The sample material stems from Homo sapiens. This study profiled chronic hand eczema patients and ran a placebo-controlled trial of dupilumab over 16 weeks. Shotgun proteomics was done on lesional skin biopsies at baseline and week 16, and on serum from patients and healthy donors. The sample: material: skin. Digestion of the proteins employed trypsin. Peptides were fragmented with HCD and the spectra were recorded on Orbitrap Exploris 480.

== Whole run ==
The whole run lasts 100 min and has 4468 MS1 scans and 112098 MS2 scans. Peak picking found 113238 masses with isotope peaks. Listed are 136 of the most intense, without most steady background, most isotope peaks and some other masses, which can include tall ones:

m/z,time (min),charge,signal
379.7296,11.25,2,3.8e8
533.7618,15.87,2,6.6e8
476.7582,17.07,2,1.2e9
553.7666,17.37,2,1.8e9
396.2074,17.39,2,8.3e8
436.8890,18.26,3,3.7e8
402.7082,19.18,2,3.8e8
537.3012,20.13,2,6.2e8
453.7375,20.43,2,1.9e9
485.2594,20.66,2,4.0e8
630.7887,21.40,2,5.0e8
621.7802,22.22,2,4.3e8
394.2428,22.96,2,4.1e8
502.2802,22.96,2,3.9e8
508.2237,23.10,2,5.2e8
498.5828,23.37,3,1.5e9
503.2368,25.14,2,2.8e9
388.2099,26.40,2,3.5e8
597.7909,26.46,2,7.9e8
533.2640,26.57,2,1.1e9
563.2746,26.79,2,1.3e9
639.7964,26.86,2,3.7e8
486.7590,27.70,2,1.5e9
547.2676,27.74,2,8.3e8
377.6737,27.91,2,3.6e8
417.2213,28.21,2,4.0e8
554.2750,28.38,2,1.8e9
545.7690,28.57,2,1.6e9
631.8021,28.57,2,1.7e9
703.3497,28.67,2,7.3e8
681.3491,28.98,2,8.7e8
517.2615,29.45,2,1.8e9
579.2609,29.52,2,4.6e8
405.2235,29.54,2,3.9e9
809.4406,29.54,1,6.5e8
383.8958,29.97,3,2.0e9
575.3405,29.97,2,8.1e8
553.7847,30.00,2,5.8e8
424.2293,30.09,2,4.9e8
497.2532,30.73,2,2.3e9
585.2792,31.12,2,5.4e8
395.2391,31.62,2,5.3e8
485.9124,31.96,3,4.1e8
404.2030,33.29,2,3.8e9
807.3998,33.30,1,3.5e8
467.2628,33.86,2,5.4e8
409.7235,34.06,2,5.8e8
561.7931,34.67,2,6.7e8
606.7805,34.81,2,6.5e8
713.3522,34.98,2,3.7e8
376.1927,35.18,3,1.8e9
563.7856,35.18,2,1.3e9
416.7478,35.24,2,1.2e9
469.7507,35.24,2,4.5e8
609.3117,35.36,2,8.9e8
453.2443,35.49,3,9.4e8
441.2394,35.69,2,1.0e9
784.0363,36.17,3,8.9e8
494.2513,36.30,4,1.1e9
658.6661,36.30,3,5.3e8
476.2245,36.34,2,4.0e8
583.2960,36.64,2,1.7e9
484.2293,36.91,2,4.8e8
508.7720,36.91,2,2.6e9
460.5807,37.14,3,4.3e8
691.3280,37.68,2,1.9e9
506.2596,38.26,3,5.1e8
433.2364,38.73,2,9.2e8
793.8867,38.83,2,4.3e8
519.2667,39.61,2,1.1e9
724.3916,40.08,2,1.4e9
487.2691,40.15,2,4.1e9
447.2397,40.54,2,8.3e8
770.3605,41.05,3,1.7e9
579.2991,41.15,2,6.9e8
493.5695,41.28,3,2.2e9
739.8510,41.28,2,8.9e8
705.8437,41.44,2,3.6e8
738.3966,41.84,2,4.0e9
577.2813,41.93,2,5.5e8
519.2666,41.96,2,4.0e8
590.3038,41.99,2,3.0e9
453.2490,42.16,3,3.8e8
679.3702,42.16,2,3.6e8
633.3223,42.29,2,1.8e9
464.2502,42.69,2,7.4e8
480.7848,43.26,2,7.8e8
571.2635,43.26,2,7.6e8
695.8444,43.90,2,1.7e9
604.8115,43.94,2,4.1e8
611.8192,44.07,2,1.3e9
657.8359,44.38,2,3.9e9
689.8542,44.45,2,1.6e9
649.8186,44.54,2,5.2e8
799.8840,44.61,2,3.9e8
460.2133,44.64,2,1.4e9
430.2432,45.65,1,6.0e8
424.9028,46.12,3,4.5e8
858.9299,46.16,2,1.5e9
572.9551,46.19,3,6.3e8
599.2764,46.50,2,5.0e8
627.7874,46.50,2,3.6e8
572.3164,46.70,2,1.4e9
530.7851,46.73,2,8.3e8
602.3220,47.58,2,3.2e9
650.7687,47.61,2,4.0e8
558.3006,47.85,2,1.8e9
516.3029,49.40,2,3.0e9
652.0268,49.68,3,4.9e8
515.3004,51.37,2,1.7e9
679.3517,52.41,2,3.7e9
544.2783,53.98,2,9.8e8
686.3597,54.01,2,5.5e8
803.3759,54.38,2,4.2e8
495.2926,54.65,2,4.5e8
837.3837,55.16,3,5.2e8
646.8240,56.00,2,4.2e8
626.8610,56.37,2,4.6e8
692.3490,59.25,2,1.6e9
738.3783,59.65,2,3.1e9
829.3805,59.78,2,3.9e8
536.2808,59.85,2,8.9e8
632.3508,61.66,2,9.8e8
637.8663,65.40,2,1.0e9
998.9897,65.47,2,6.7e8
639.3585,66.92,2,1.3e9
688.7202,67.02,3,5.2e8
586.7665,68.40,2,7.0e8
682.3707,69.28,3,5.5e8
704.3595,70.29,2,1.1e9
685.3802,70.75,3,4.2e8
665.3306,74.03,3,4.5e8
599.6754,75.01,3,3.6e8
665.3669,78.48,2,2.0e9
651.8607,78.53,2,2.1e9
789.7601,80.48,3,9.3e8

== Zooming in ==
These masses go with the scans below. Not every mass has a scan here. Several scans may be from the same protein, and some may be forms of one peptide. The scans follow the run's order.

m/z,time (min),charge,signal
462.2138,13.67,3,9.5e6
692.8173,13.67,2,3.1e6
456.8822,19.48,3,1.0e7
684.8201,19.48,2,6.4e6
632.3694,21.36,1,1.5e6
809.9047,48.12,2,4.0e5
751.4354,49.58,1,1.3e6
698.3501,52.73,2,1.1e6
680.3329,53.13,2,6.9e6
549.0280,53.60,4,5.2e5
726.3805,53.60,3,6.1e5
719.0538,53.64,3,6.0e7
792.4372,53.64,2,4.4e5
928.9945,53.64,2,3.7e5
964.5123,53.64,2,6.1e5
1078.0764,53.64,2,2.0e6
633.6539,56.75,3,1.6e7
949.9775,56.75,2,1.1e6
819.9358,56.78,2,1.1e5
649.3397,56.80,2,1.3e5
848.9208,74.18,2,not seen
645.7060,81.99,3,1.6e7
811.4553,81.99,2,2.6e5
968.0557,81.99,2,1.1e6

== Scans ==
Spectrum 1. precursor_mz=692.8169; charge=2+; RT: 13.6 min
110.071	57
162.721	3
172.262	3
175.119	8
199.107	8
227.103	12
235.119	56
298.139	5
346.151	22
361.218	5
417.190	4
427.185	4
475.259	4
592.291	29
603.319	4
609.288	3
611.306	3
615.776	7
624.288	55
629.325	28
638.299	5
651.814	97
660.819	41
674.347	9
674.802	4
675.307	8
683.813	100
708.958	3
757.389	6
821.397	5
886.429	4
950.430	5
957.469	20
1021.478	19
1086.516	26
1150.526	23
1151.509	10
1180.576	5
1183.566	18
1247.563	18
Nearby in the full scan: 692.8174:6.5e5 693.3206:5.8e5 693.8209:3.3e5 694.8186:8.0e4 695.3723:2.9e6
Match: HPEAEM[+15.9949]AQNSVR
Probability: 0.99
Alternatives: n/a
Annotated peaks: imm H at 110.071, y1 at 175.119, internal-PE-CO at 199.107, internal-PE at 227.103, b2 at 235.119, internal-PEA at 298.139, b3-H2O at 346.151, y3 at 361.218, b4-H2O at 417.190, internal-PEAE at 427.185, y4 at 475.259, y11-CH4SO^2 at 592.291, y5 at 603.319, y11-NH3^2 at 615.776, y11^2 at 624.288, precursor-CH4SO^2 at 660.819, y6 at 674.347, precursor-H2O^2 at 683.813, y7-CH4SO at 757.389, y7 at 821.397, y8 at 950.430, y9-CH4SO at 957.469, y9 at 1021.478, y10-CH4SO at 1086.516, y10 at 1150.526, y11-CH4SO at 1183.566, y11 at 1247.563

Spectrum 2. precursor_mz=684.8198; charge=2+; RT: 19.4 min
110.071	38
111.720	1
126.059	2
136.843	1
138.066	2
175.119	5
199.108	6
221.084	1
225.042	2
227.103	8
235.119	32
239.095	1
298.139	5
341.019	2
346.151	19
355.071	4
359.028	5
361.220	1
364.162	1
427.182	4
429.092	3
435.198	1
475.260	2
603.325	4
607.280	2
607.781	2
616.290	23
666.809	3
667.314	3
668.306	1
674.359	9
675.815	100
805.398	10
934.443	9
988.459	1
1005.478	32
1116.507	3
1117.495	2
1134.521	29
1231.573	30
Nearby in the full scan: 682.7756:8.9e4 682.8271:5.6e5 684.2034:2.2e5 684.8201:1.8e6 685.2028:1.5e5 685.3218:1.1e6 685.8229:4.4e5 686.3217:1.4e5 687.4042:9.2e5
Relative to scan 1, this peptide measures about 15.99 Da lighter. The peaks in common include scan 1's b2, y1, y3, y4, y5 and y6. Moved by the same mass: that scan's y7 to 805.398, y8 to 934.443, y9 to 1005.478, y10 to 1134.521, y11 to 1231.573.
Match: HPEAEMAQNSVR
Probability: 0.99
Alternatives: n/a
Annotated peaks: imm H at 110.071, y1 at 175.119, internal-PE-CO at 199.108, internal-PE at 227.103, b2 at 235.119, internal-PEA at 298.139, b3-H2O at 346.151, y3 at 361.220, b3 at 364.162, internal-PEAE at 427.182, b4 at 435.198, y4 at 475.260, y5 at 603.325, y11-H2O^2 at 607.280, y11-NH3^2 at 607.781, y11^2 at 616.290, y6 at 674.359, precursor-H2O^2 at 675.815, y7 at 805.398, y8 at 934.443, y9-NH3 at 988.459, y9 at 1005.478, y10-H2O at 1116.507, y10-NH3 at 1117.495, y10 at 1134.521, y11 at 1231.573

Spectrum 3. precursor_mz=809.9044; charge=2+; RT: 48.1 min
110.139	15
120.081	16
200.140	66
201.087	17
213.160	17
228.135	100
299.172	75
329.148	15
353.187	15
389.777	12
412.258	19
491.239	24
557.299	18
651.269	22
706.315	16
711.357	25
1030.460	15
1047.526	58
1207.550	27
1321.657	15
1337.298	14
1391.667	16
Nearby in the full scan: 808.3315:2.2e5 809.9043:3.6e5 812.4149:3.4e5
Match: NLALC[+57.0215]PANHAPLQEA
Probability: 0.90
Alternatives: n/a
Annotated peaks: a2 at 200.140, y2-H2O at 201.087, b2 at 228.135, b3 at 299.172, y3-H2O at 329.148, b4 at 412.258, internal-PANHA at 491.239, y5 at 557.299, y10 at 1047.526, y11 at 1207.550, y13 at 1391.667

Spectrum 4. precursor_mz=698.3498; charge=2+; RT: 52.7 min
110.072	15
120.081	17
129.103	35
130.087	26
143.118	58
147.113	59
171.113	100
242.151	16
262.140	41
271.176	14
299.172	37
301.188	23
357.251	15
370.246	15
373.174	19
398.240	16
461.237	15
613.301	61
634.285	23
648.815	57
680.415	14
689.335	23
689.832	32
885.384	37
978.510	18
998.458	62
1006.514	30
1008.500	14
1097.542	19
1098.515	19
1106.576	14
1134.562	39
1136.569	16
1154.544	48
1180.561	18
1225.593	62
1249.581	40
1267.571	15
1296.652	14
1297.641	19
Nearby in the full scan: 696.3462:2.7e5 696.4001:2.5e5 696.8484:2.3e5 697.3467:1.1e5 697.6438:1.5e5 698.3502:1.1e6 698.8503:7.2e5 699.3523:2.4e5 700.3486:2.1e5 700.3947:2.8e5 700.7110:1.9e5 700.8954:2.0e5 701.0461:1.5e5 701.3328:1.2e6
Match: VAAGVLC[+57.0215]ELAQDK with a sodium ion in place of a proton (+21.982 Da) (unlocalised)
Probability: 0.90
Alternatives: n/a
Annotated peaks: y1-H2O at 129.103, y1-NH3 at 130.087, a2 at 143.118, y1 at 147.113, b2 at 171.113, b3 at 242.151, y2 at 262.140, a4 at 271.176, b4 at 299.172, a5 at 370.246, y3-NH3 at 373.174, b5 at 398.240, y4 at 461.237, y11^2 at 613.301, y12^2 at 648.815, precursor-H2O^2 at 689.335, precursor-NH3^2 at 689.832, y7 at 885.384, a10 at 978.510, y8 at 998.458, b10 at 1006.514, y9 at 1097.542, b11 at 1134.562, y10 at 1154.544, y11 at 1225.593, b12 at 1249.581

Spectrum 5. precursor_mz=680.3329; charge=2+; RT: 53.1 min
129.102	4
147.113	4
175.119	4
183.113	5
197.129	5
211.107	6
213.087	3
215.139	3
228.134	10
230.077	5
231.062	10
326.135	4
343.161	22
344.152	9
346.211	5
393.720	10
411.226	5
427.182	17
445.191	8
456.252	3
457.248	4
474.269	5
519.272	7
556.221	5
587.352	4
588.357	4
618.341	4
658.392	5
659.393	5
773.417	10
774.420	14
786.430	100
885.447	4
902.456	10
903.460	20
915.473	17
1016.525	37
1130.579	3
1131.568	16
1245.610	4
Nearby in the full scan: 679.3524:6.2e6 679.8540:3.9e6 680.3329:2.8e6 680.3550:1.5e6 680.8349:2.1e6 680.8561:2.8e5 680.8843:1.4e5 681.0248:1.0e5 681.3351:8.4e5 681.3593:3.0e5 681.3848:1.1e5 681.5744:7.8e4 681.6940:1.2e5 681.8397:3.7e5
Match: DDITEPAVC[+57.0215]ALR
Probability: 0.99
Alternatives: n/a
Annotated peaks: y1 at 175.119, internal-IT-H2O at 197.129, internal-IT at 215.139, b2 at 231.062, b3-H2O at 326.135, y7^2 at 393.720, b4-H2O at 427.182, b4 at 445.191, y4 at 519.272, b5-H2O at 556.221, y5 at 618.341, y7 at 786.430, y8 at 915.473, y9 at 1016.525
Probably mixed in: LNDLEDALQQAK [z=2] - y1 at 147.113, b2 at 228.134, b3 at 343.161, y3 at 346.211, y4 at 474.269, y5 at 587.352, y6 at 658.392, y7 at 773.417, y8 at 902.456, y10 at 1130.579

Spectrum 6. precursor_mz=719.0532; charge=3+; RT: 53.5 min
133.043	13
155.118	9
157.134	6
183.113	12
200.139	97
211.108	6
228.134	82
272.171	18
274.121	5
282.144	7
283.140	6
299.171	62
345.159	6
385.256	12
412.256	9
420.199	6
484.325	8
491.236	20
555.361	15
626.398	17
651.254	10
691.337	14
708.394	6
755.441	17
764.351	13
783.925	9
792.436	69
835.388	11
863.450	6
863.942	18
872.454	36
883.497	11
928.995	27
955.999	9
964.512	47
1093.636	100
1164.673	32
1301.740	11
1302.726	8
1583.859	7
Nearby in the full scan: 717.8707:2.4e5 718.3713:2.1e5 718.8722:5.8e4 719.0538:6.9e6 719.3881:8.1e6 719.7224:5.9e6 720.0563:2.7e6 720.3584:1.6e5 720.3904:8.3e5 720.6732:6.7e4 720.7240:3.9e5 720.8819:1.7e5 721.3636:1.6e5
Relative to scan 3, this peptide measures about 536.34 Da heavier. Recurring here: that scan's b2, b3 and b4. Moved by the same mass: scan 3's y5 to 1093.636 (y10 here), y10 to 1583.859 (y15 here).
Match: NLALC[+57.0215]PANHAPLQEAAVIPR
Probability: 0.99
Alternatives: n/a
Annotated peaks: imm C(cam) at 133.043, a2 at 200.139, b2-NH3 at 211.108, b2 at 228.134, y2 at 272.171, internal-LC[+57.0215] at 274.121, b3-NH3 at 282.144, internal-PAN at 283.140, b3 at 299.171, internal-ALC[+57.0215] at 345.159, y3 at 385.256, b4 at 412.256, internal-PANH at 420.199, y4 at 484.325, internal-PANHA at 491.236, y5 at 555.361, y6 at 626.398, y13^2 at 708.394, y7 at 755.441, y15-NH3^2 at 783.925, y15^2 at 792.436, y16-H2O^2 at 863.450, y16-NH3^2 at 863.942, y16^2 at 872.454, y8 at 883.497, y17^2 at 928.995, y18-NH3^2 at 955.999, y18^2 at 964.512, y10 at 1093.636, y11 at 1164.673, y12 at 1301.740, y15 at 1583.859

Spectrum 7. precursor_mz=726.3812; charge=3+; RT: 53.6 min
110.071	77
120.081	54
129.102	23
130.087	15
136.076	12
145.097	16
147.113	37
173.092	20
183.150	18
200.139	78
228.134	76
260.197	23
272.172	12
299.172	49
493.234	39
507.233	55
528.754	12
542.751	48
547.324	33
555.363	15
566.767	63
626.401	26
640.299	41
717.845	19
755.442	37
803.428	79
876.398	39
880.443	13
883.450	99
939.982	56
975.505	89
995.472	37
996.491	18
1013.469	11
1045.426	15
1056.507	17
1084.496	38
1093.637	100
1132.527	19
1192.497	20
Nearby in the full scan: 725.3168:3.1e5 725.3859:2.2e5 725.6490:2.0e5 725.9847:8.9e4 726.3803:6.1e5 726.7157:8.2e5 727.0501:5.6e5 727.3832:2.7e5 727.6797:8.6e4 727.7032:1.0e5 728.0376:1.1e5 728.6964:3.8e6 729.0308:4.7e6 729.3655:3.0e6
Match: unidentified

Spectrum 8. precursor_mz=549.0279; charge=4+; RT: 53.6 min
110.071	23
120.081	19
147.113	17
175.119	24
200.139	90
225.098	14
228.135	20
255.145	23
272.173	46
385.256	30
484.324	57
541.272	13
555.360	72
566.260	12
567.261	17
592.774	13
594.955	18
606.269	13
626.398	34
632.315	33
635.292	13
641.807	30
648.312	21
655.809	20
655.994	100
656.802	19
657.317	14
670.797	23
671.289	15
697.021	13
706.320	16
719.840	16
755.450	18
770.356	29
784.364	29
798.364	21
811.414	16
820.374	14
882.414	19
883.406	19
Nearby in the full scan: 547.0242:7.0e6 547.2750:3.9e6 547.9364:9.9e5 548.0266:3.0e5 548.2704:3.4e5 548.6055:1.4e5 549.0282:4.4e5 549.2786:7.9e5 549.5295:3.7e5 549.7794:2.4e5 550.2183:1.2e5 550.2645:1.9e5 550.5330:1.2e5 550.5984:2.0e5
Match: unidentified

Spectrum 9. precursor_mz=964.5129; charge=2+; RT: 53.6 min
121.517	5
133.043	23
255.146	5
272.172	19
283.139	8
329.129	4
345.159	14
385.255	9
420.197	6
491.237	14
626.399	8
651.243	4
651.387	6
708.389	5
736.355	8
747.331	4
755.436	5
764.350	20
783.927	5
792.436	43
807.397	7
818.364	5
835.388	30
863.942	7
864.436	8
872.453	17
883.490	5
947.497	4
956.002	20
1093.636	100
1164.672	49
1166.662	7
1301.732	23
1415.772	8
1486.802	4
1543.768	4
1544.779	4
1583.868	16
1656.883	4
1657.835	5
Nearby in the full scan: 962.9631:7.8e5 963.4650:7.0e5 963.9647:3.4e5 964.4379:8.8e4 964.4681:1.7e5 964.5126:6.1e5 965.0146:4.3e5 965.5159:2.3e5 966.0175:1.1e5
Against scan 6, the neutral mass is about 227.13 Da lighter. The two peak together, so the shorter may have broken off the longer in the ion source. The peaks in common include scan 6's y8, y10, y11, y12, y13^2, y15, y15^2 and y16^2.
Match: ALC[+57.0215]PANHAPLQEAAVIPR
Probability: 0.99
Alternatives: n/a
Annotated peaks: imm C(cam) at 133.043, y2-NH3 at 255.146, y2 at 272.172, internal-PAN at 283.139, internal-C[+57.0215]PA at 329.129, b3 at 345.159, y3 at 385.255, internal-PANH at 420.197, internal-PANHA at 491.237, y6 at 626.399, y13^2 at 708.389, a7 at 736.355, b7-NH3 at 747.331, y7 at 755.436, b7 at 764.350, y15-NH3^2 at 783.927, y15^2 at 792.436, a8 at 807.397, b8-NH3 at 818.364, b8 at 835.388, y16-NH3^2 at 863.942, y16^2 at 872.453, y8 at 883.490, precursor-NH3^2 at 956.002, y10 at 1093.636, y11 at 1164.672, y12 at 1301.732, y13 at 1415.772, y14 at 1486.802, b15 at 1543.768, b15+i at 1544.779, y15 at 1583.868

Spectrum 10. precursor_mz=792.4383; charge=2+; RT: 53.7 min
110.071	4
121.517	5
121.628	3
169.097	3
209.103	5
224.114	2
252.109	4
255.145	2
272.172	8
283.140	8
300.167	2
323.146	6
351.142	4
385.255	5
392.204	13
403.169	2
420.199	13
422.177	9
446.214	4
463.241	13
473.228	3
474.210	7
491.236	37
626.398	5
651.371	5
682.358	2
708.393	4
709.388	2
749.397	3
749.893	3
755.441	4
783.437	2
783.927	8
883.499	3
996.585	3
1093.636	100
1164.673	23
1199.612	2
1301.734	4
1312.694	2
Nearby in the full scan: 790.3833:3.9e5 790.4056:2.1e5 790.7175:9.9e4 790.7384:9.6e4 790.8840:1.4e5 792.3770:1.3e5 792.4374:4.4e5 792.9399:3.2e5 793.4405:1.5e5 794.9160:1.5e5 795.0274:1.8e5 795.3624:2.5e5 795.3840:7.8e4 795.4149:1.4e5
Compared with scan 9, the neutral mass is about 344.15 Da lighter. The two peak together, so the shorter may have broken off the longer in the ion source. Recurring here: scan 9's y3, y6, y7, y8, y10, y11, y12 and y13^2. Moved by the same mass: that scan's b7 to 420.199 (b4 here), b8 to 491.236 (b5 here), b15 to 1199.612 (b12 here).
Match: PANHAPLQEAAVIPR
Probability: 0.99
Alternatives: n/a
Annotated peaks: imm H at 110.071, b2 at 169.097, internal-HA at 209.103, internal-NH-CO at 224.114, internal-NH at 252.109, a3 at 255.145, y2 at 272.172, b3 at 283.140, internal-ANH at 323.146, y3 at 385.255, a4 at 392.204, b4-NH3 at 403.169, b4 at 420.199, a5 at 463.241, b5-H2O at 473.228, b5-NH3 at 474.210, b5 at 491.236, y6 at 626.398, y12^2 at 651.371, y13^2 at 708.393, y7 at 755.441, precursor-H2O^2 at 783.437, precursor-NH3^2 at 783.927, y8 at 883.499, y9 at 996.585, y10 at 1093.636, y11 at 1164.673, b12 at 1199.612, y12 at 1301.734, b13 at 1312.694

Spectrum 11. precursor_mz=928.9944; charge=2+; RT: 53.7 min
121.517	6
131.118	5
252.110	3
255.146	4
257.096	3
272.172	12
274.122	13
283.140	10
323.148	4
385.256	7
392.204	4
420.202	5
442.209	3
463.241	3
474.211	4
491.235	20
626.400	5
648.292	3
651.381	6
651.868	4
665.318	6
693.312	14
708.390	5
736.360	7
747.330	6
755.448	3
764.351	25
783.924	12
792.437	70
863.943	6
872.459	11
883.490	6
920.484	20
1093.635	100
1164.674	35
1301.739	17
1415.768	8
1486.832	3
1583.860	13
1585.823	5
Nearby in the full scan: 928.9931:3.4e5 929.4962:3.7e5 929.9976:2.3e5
Relative to scan 9, this peptide measures about 71.04 Da lighter. The two peak together, so the shorter may have broken off the longer in the ion source. The peaks in common include that scan's y11, y12, y13, y13^2, y14, y15, y15^2 and y16^2. Shifted by that mass: that scan's b3 to 274.122 (b2 here), b7 to 693.312 (b6 here), b8 to 764.351 (b7 here).
Match: LC[+57.0215]PANHAPLQEAAVIPR
Probability: 0.99
Alternatives: n/a
Annotated peaks: internal-NH at 252.110, y2-NH3 at 255.146, y2 at 272.172, b2 at 274.122, internal-PAN at 283.140, internal-ANH at 323.148, y3 at 385.256, internal-PANH at 420.202, b4 at 442.209, internal-PANHA at 491.235, y6 at 626.400, y12^2 at 651.381, a6 at 665.318, b6 at 693.312, y13^2 at 708.390, a7 at 736.360, b7-NH3 at 747.330, y7 at 755.448, b7 at 764.351, y15-NH3^2 at 783.924, y15^2 at 792.437, y16-NH3^2 at 863.943, y16^2 at 872.459, y8 at 883.490, precursor-NH3^2 at 920.484, y10 at 1093.635, y11 at 1164.674, y12 at 1301.739, y13 at 1415.768, y14 at 1486.832, y15 at 1583.860, b15 at 1585.823

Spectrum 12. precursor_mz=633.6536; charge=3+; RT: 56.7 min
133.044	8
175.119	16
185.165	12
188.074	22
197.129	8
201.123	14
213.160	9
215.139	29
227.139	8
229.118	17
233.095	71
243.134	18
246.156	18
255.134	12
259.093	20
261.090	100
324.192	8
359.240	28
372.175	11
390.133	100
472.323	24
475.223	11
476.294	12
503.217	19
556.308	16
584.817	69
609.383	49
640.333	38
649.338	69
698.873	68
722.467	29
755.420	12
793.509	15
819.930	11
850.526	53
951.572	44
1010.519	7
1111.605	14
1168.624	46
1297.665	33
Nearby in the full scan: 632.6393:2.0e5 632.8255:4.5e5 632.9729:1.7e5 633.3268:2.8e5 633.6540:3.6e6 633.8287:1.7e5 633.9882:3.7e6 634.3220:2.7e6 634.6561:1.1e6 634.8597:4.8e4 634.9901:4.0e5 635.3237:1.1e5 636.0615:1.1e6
Match: MEEIVEGC[+57.0215]TGALHILAR
Probability: 0.99
Alternatives: n/a
Annotated peaks: imm C(cam) at 133.044, y1 at 175.119, internal-IV-CO at 185.165, internal-VE-CO at 201.123, internal-IV at 213.160, internal-EI-CO at 215.139, internal-VE at 229.118, a2 at 233.095, internal-EI at 243.134, y2 at 246.156, internal-EE at 259.093, b2 at 261.090, y3 at 359.240, internal-EEI at 372.175, b3 at 390.133, y4 at 472.323, a4 at 475.223, y9^2 at 476.294, b4 at 503.217, y10^2 at 556.308, y11^2 at 584.817, y5 at 609.383, y12-H2O^2 at 640.333, y12^2 at 649.338, y13^2 at 698.873, y6 at 722.467, y14^2 at 755.420, y7 at 793.509, y15^2 at 819.930, y8 at 850.526, y9 at 951.572, y10 at 1111.605, y11 at 1168.624, y12 at 1297.665

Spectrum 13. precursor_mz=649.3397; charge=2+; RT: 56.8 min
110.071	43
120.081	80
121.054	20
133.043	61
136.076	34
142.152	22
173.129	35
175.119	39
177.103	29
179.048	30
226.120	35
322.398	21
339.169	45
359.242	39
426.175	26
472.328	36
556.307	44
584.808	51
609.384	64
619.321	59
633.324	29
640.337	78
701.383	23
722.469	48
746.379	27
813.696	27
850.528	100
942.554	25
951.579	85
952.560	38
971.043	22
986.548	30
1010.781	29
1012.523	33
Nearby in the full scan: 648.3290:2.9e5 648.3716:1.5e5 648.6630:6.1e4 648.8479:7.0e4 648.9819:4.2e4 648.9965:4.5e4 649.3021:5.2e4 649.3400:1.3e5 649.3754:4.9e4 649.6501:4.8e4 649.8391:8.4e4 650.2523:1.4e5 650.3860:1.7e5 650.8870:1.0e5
Compared with scan 12, this peptide measures about 601.27 Da lighter. Recurring here: that scan's y1, y3, y4, y5, y6, y8, y9 and y10^2.
Match: EGC[+57.0215]TGALHILAR
Probability: 0.99
Alternatives: n/a
Annotated peaks: imm H at 110.071, imm C(cam) at 133.043, y1 at 175.119, y3 at 359.242, y4 at 472.328, y10^2 at 556.307, y5 at 609.384, precursor-H2O^2 at 640.337, y6 at 722.469, y8 at 850.528, y9 at 951.579

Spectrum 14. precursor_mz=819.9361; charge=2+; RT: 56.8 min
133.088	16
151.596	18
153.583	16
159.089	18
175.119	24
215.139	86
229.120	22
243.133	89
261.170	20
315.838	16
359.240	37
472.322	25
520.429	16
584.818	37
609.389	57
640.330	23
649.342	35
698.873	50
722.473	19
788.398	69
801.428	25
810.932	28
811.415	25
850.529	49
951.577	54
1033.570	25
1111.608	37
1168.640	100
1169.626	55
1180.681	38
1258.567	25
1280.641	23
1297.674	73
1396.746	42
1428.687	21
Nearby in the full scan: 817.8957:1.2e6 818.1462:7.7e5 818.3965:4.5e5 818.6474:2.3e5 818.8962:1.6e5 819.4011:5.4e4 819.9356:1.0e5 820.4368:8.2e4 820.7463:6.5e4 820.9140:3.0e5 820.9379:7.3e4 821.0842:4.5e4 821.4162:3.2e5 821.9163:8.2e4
Compared with scan 12, this peptide measures about 260.08 Da lighter. The peaks in common include that scan's y8, y9, y10, y11, y11^2, y12, y12^2 and y13^2. Moved by the same mass: scan 12's b4 to 243.133 (b2 here).
Match: EIVEGC[+57.0215]TGALHILAR
Probability: 0.99
Alternatives: n/a
Annotated peaks: y1 at 175.119, a2 at 215.139, internal-VE at 229.120, b2 at 243.133, y3 at 359.240, y4 at 472.322, y11^2 at 584.818, y5 at 609.389, y12-H2O^2 at 640.330, y12^2 at 649.342, y13^2 at 698.873, y6 at 722.473, precursor-H2O^2 at 810.932, precursor-NH3^2 at 811.415, y8 at 850.529, y9 at 951.577, y10 at 1111.608, y11 at 1168.640, b12 at 1280.641, y12 at 1297.674, y13 at 1396.746

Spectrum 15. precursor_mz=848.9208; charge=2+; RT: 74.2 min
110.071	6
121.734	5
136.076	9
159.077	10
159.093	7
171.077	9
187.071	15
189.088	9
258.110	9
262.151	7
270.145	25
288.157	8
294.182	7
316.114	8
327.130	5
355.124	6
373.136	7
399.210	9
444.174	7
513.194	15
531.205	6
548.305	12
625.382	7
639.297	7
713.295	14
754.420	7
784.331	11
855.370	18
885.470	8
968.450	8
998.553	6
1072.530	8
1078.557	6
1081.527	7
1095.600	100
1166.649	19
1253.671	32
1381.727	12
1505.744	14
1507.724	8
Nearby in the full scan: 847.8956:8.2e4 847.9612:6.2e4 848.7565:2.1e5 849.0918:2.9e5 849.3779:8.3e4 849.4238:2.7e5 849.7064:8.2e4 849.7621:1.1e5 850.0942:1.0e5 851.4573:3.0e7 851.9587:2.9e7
Match: DAEGASAPLMELLHSR
Probability: 0.99
Alternatives: n/a
Annotated peaks: imm H at 110.071, a2 at 159.077, b2 at 187.071, internal-AEG at 258.110, y2 at 262.151, b3 at 316.114, b4-H2O at 355.124, b4 at 373.136, y3 at 399.210, b5 at 444.174, b6-H2O at 513.194, b6 at 531.205, y9^2 at 548.305, y5 at 625.382, y6 at 754.420, y7 at 885.470, y8 at 998.553, y9-NH3 at 1078.557, y9 at 1095.600, y10 at 1166.649, y11 at 1253.671, y13 at 1381.727

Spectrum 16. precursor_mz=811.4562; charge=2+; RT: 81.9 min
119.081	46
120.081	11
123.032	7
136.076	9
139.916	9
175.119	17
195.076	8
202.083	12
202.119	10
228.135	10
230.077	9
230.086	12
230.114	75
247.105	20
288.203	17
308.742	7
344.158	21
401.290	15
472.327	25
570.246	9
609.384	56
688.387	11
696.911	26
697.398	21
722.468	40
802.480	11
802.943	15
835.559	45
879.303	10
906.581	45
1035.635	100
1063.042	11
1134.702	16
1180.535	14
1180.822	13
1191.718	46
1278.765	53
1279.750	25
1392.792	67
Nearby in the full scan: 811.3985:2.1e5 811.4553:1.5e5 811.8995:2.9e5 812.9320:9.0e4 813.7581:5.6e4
Match: TQNSGVEALIHAILR
Probability: 0.99
Alternatives: n/a
Annotated peaks: y1 at 175.119, internal-NS at 202.083, a2 at 202.119, b2 at 230.114, y2 at 288.203, b3 at 344.158, y3 at 401.290, y4 at 472.327, b6-NH3 at 570.246, y5 at 609.384, y13-NH3^2 at 688.387, y13^2 at 696.911, y6 at 722.468, precursor-NH3^2 at 802.943, y7 at 835.559, y8 at 906.581, y9 at 1035.635, y10 at 1134.702, y11 at 1191.718, y12 at 1278.765, y13 at 1392.792

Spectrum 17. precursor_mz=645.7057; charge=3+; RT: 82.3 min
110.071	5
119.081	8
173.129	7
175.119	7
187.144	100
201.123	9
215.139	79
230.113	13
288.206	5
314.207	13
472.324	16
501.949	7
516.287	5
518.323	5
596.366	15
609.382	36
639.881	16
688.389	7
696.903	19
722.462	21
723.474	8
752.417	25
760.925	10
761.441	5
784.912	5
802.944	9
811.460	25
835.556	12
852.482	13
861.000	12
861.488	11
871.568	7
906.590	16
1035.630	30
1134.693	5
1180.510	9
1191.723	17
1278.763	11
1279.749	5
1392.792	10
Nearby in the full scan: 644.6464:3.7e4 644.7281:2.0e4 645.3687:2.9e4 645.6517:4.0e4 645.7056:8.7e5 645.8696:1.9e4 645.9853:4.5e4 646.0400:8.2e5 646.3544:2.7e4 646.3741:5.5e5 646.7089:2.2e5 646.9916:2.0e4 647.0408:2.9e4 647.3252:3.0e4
Against scan 16, this peptide measures about 313.20 Da heavier. The two peak together, so the shorter may have broken off the longer in the ion source. Shared peaks include that scan's y7, y8, y9, y10, y11, y12, y13 and y13^2.
Match: TLVTQNSGVEALIHAILR
Probability: 0.99
Alternatives: n/a
Annotated peaks: imm H at 110.071, internal-VT-CO at 173.129, y1 at 175.119, a2 at 187.144, internal-VT at 201.123, b2 at 215.139, internal-TQ at 230.113, y2 at 288.206, b3 at 314.207, y4 at 472.324, y9^2 at 518.323, y11^2 at 596.366, y5 at 609.382, y12^2 at 639.881, y13-NH3^2 at 688.389, y13^2 at 696.903, y6 at 722.462, y14-NH3^2 at 752.417, y14^2 at 760.925, y15-NH3^2 at 802.944, y15^2 at 811.460, y7 at 835.556, y16-NH3^2 at 852.482, y16^2 at 861.000, y8 at 906.590, y9 at 1035.630, y10 at 1134.693, y11 at 1191.723, y12 at 1278.763, y13 at 1392.792

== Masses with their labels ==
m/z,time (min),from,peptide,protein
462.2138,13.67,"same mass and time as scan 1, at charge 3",HPEAEM[+15.9949]AQNSVR,JUP
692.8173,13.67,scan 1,HPEAEM[+15.9949]AQNSVR,JUP
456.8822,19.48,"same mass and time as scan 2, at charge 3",HPEAEMAQNSVR,JUP
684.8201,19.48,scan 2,HPEAEMAQNSVR,JUP
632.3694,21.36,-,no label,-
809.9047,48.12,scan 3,NLALC[+57.0215]PANHAPLQEA,JUP
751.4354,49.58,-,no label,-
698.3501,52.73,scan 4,"VAAGVLC[+57.0215]ELAQDK plus a sodium ion in place of a proton (+21.982 Da), site not determined",JUP (or a close relative)
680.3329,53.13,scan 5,DDITEPAVC[+57.0215]ALR,JUP
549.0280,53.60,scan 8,no label,-
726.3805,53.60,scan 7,no label,-
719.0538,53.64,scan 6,NLALC[+57.0215]PANHAPLQEAAVIPR,JUP
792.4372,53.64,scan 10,PANHAPLQEAAVIPR,JUP
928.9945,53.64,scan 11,LC[+57.0215]PANHAPLQEAAVIPR,JUP
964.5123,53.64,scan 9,ALC[+57.0215]PANHAPLQEAAVIPR,JUP
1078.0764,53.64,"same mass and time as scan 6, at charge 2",NLALC[+57.0215]PANHAPLQEAAVIPR,JUP
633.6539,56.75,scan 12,MEEIVEGC[+57.0215]TGALHILAR,JUP (or a close relative)
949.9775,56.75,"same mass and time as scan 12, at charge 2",MEEIVEGC[+57.0215]TGALHILAR,JUP (or a close relative)
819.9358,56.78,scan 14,EIVEGC[+57.0215]TGALHILAR,JUP (or a close relative)
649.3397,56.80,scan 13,EGC[+57.0215]TGALHILAR,JUP (or a close relative)
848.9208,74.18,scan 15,DAEGASAPLMELLHSR,JUP
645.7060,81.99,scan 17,TLVTQNSGVEALIHAILR,JUP
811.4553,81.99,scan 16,TQNSGVEALIHAILR,JUP
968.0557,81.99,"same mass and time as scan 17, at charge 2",TLVTQNSGVEALIHAILR,JUP

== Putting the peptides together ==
- Scans 1, 2, 3, 4, 5, 6, 9, 10, 11, 12, 13, 14, 15, 16 and 17: 14 peptides of Junction plakoglobin (JUP, P14923). These scans cover residues 427-444, 449-460, 466-477, 507-526, 556-572, 603-615 and 622-637 of its 745 residues. 4 of the peptides could also come from a close relative.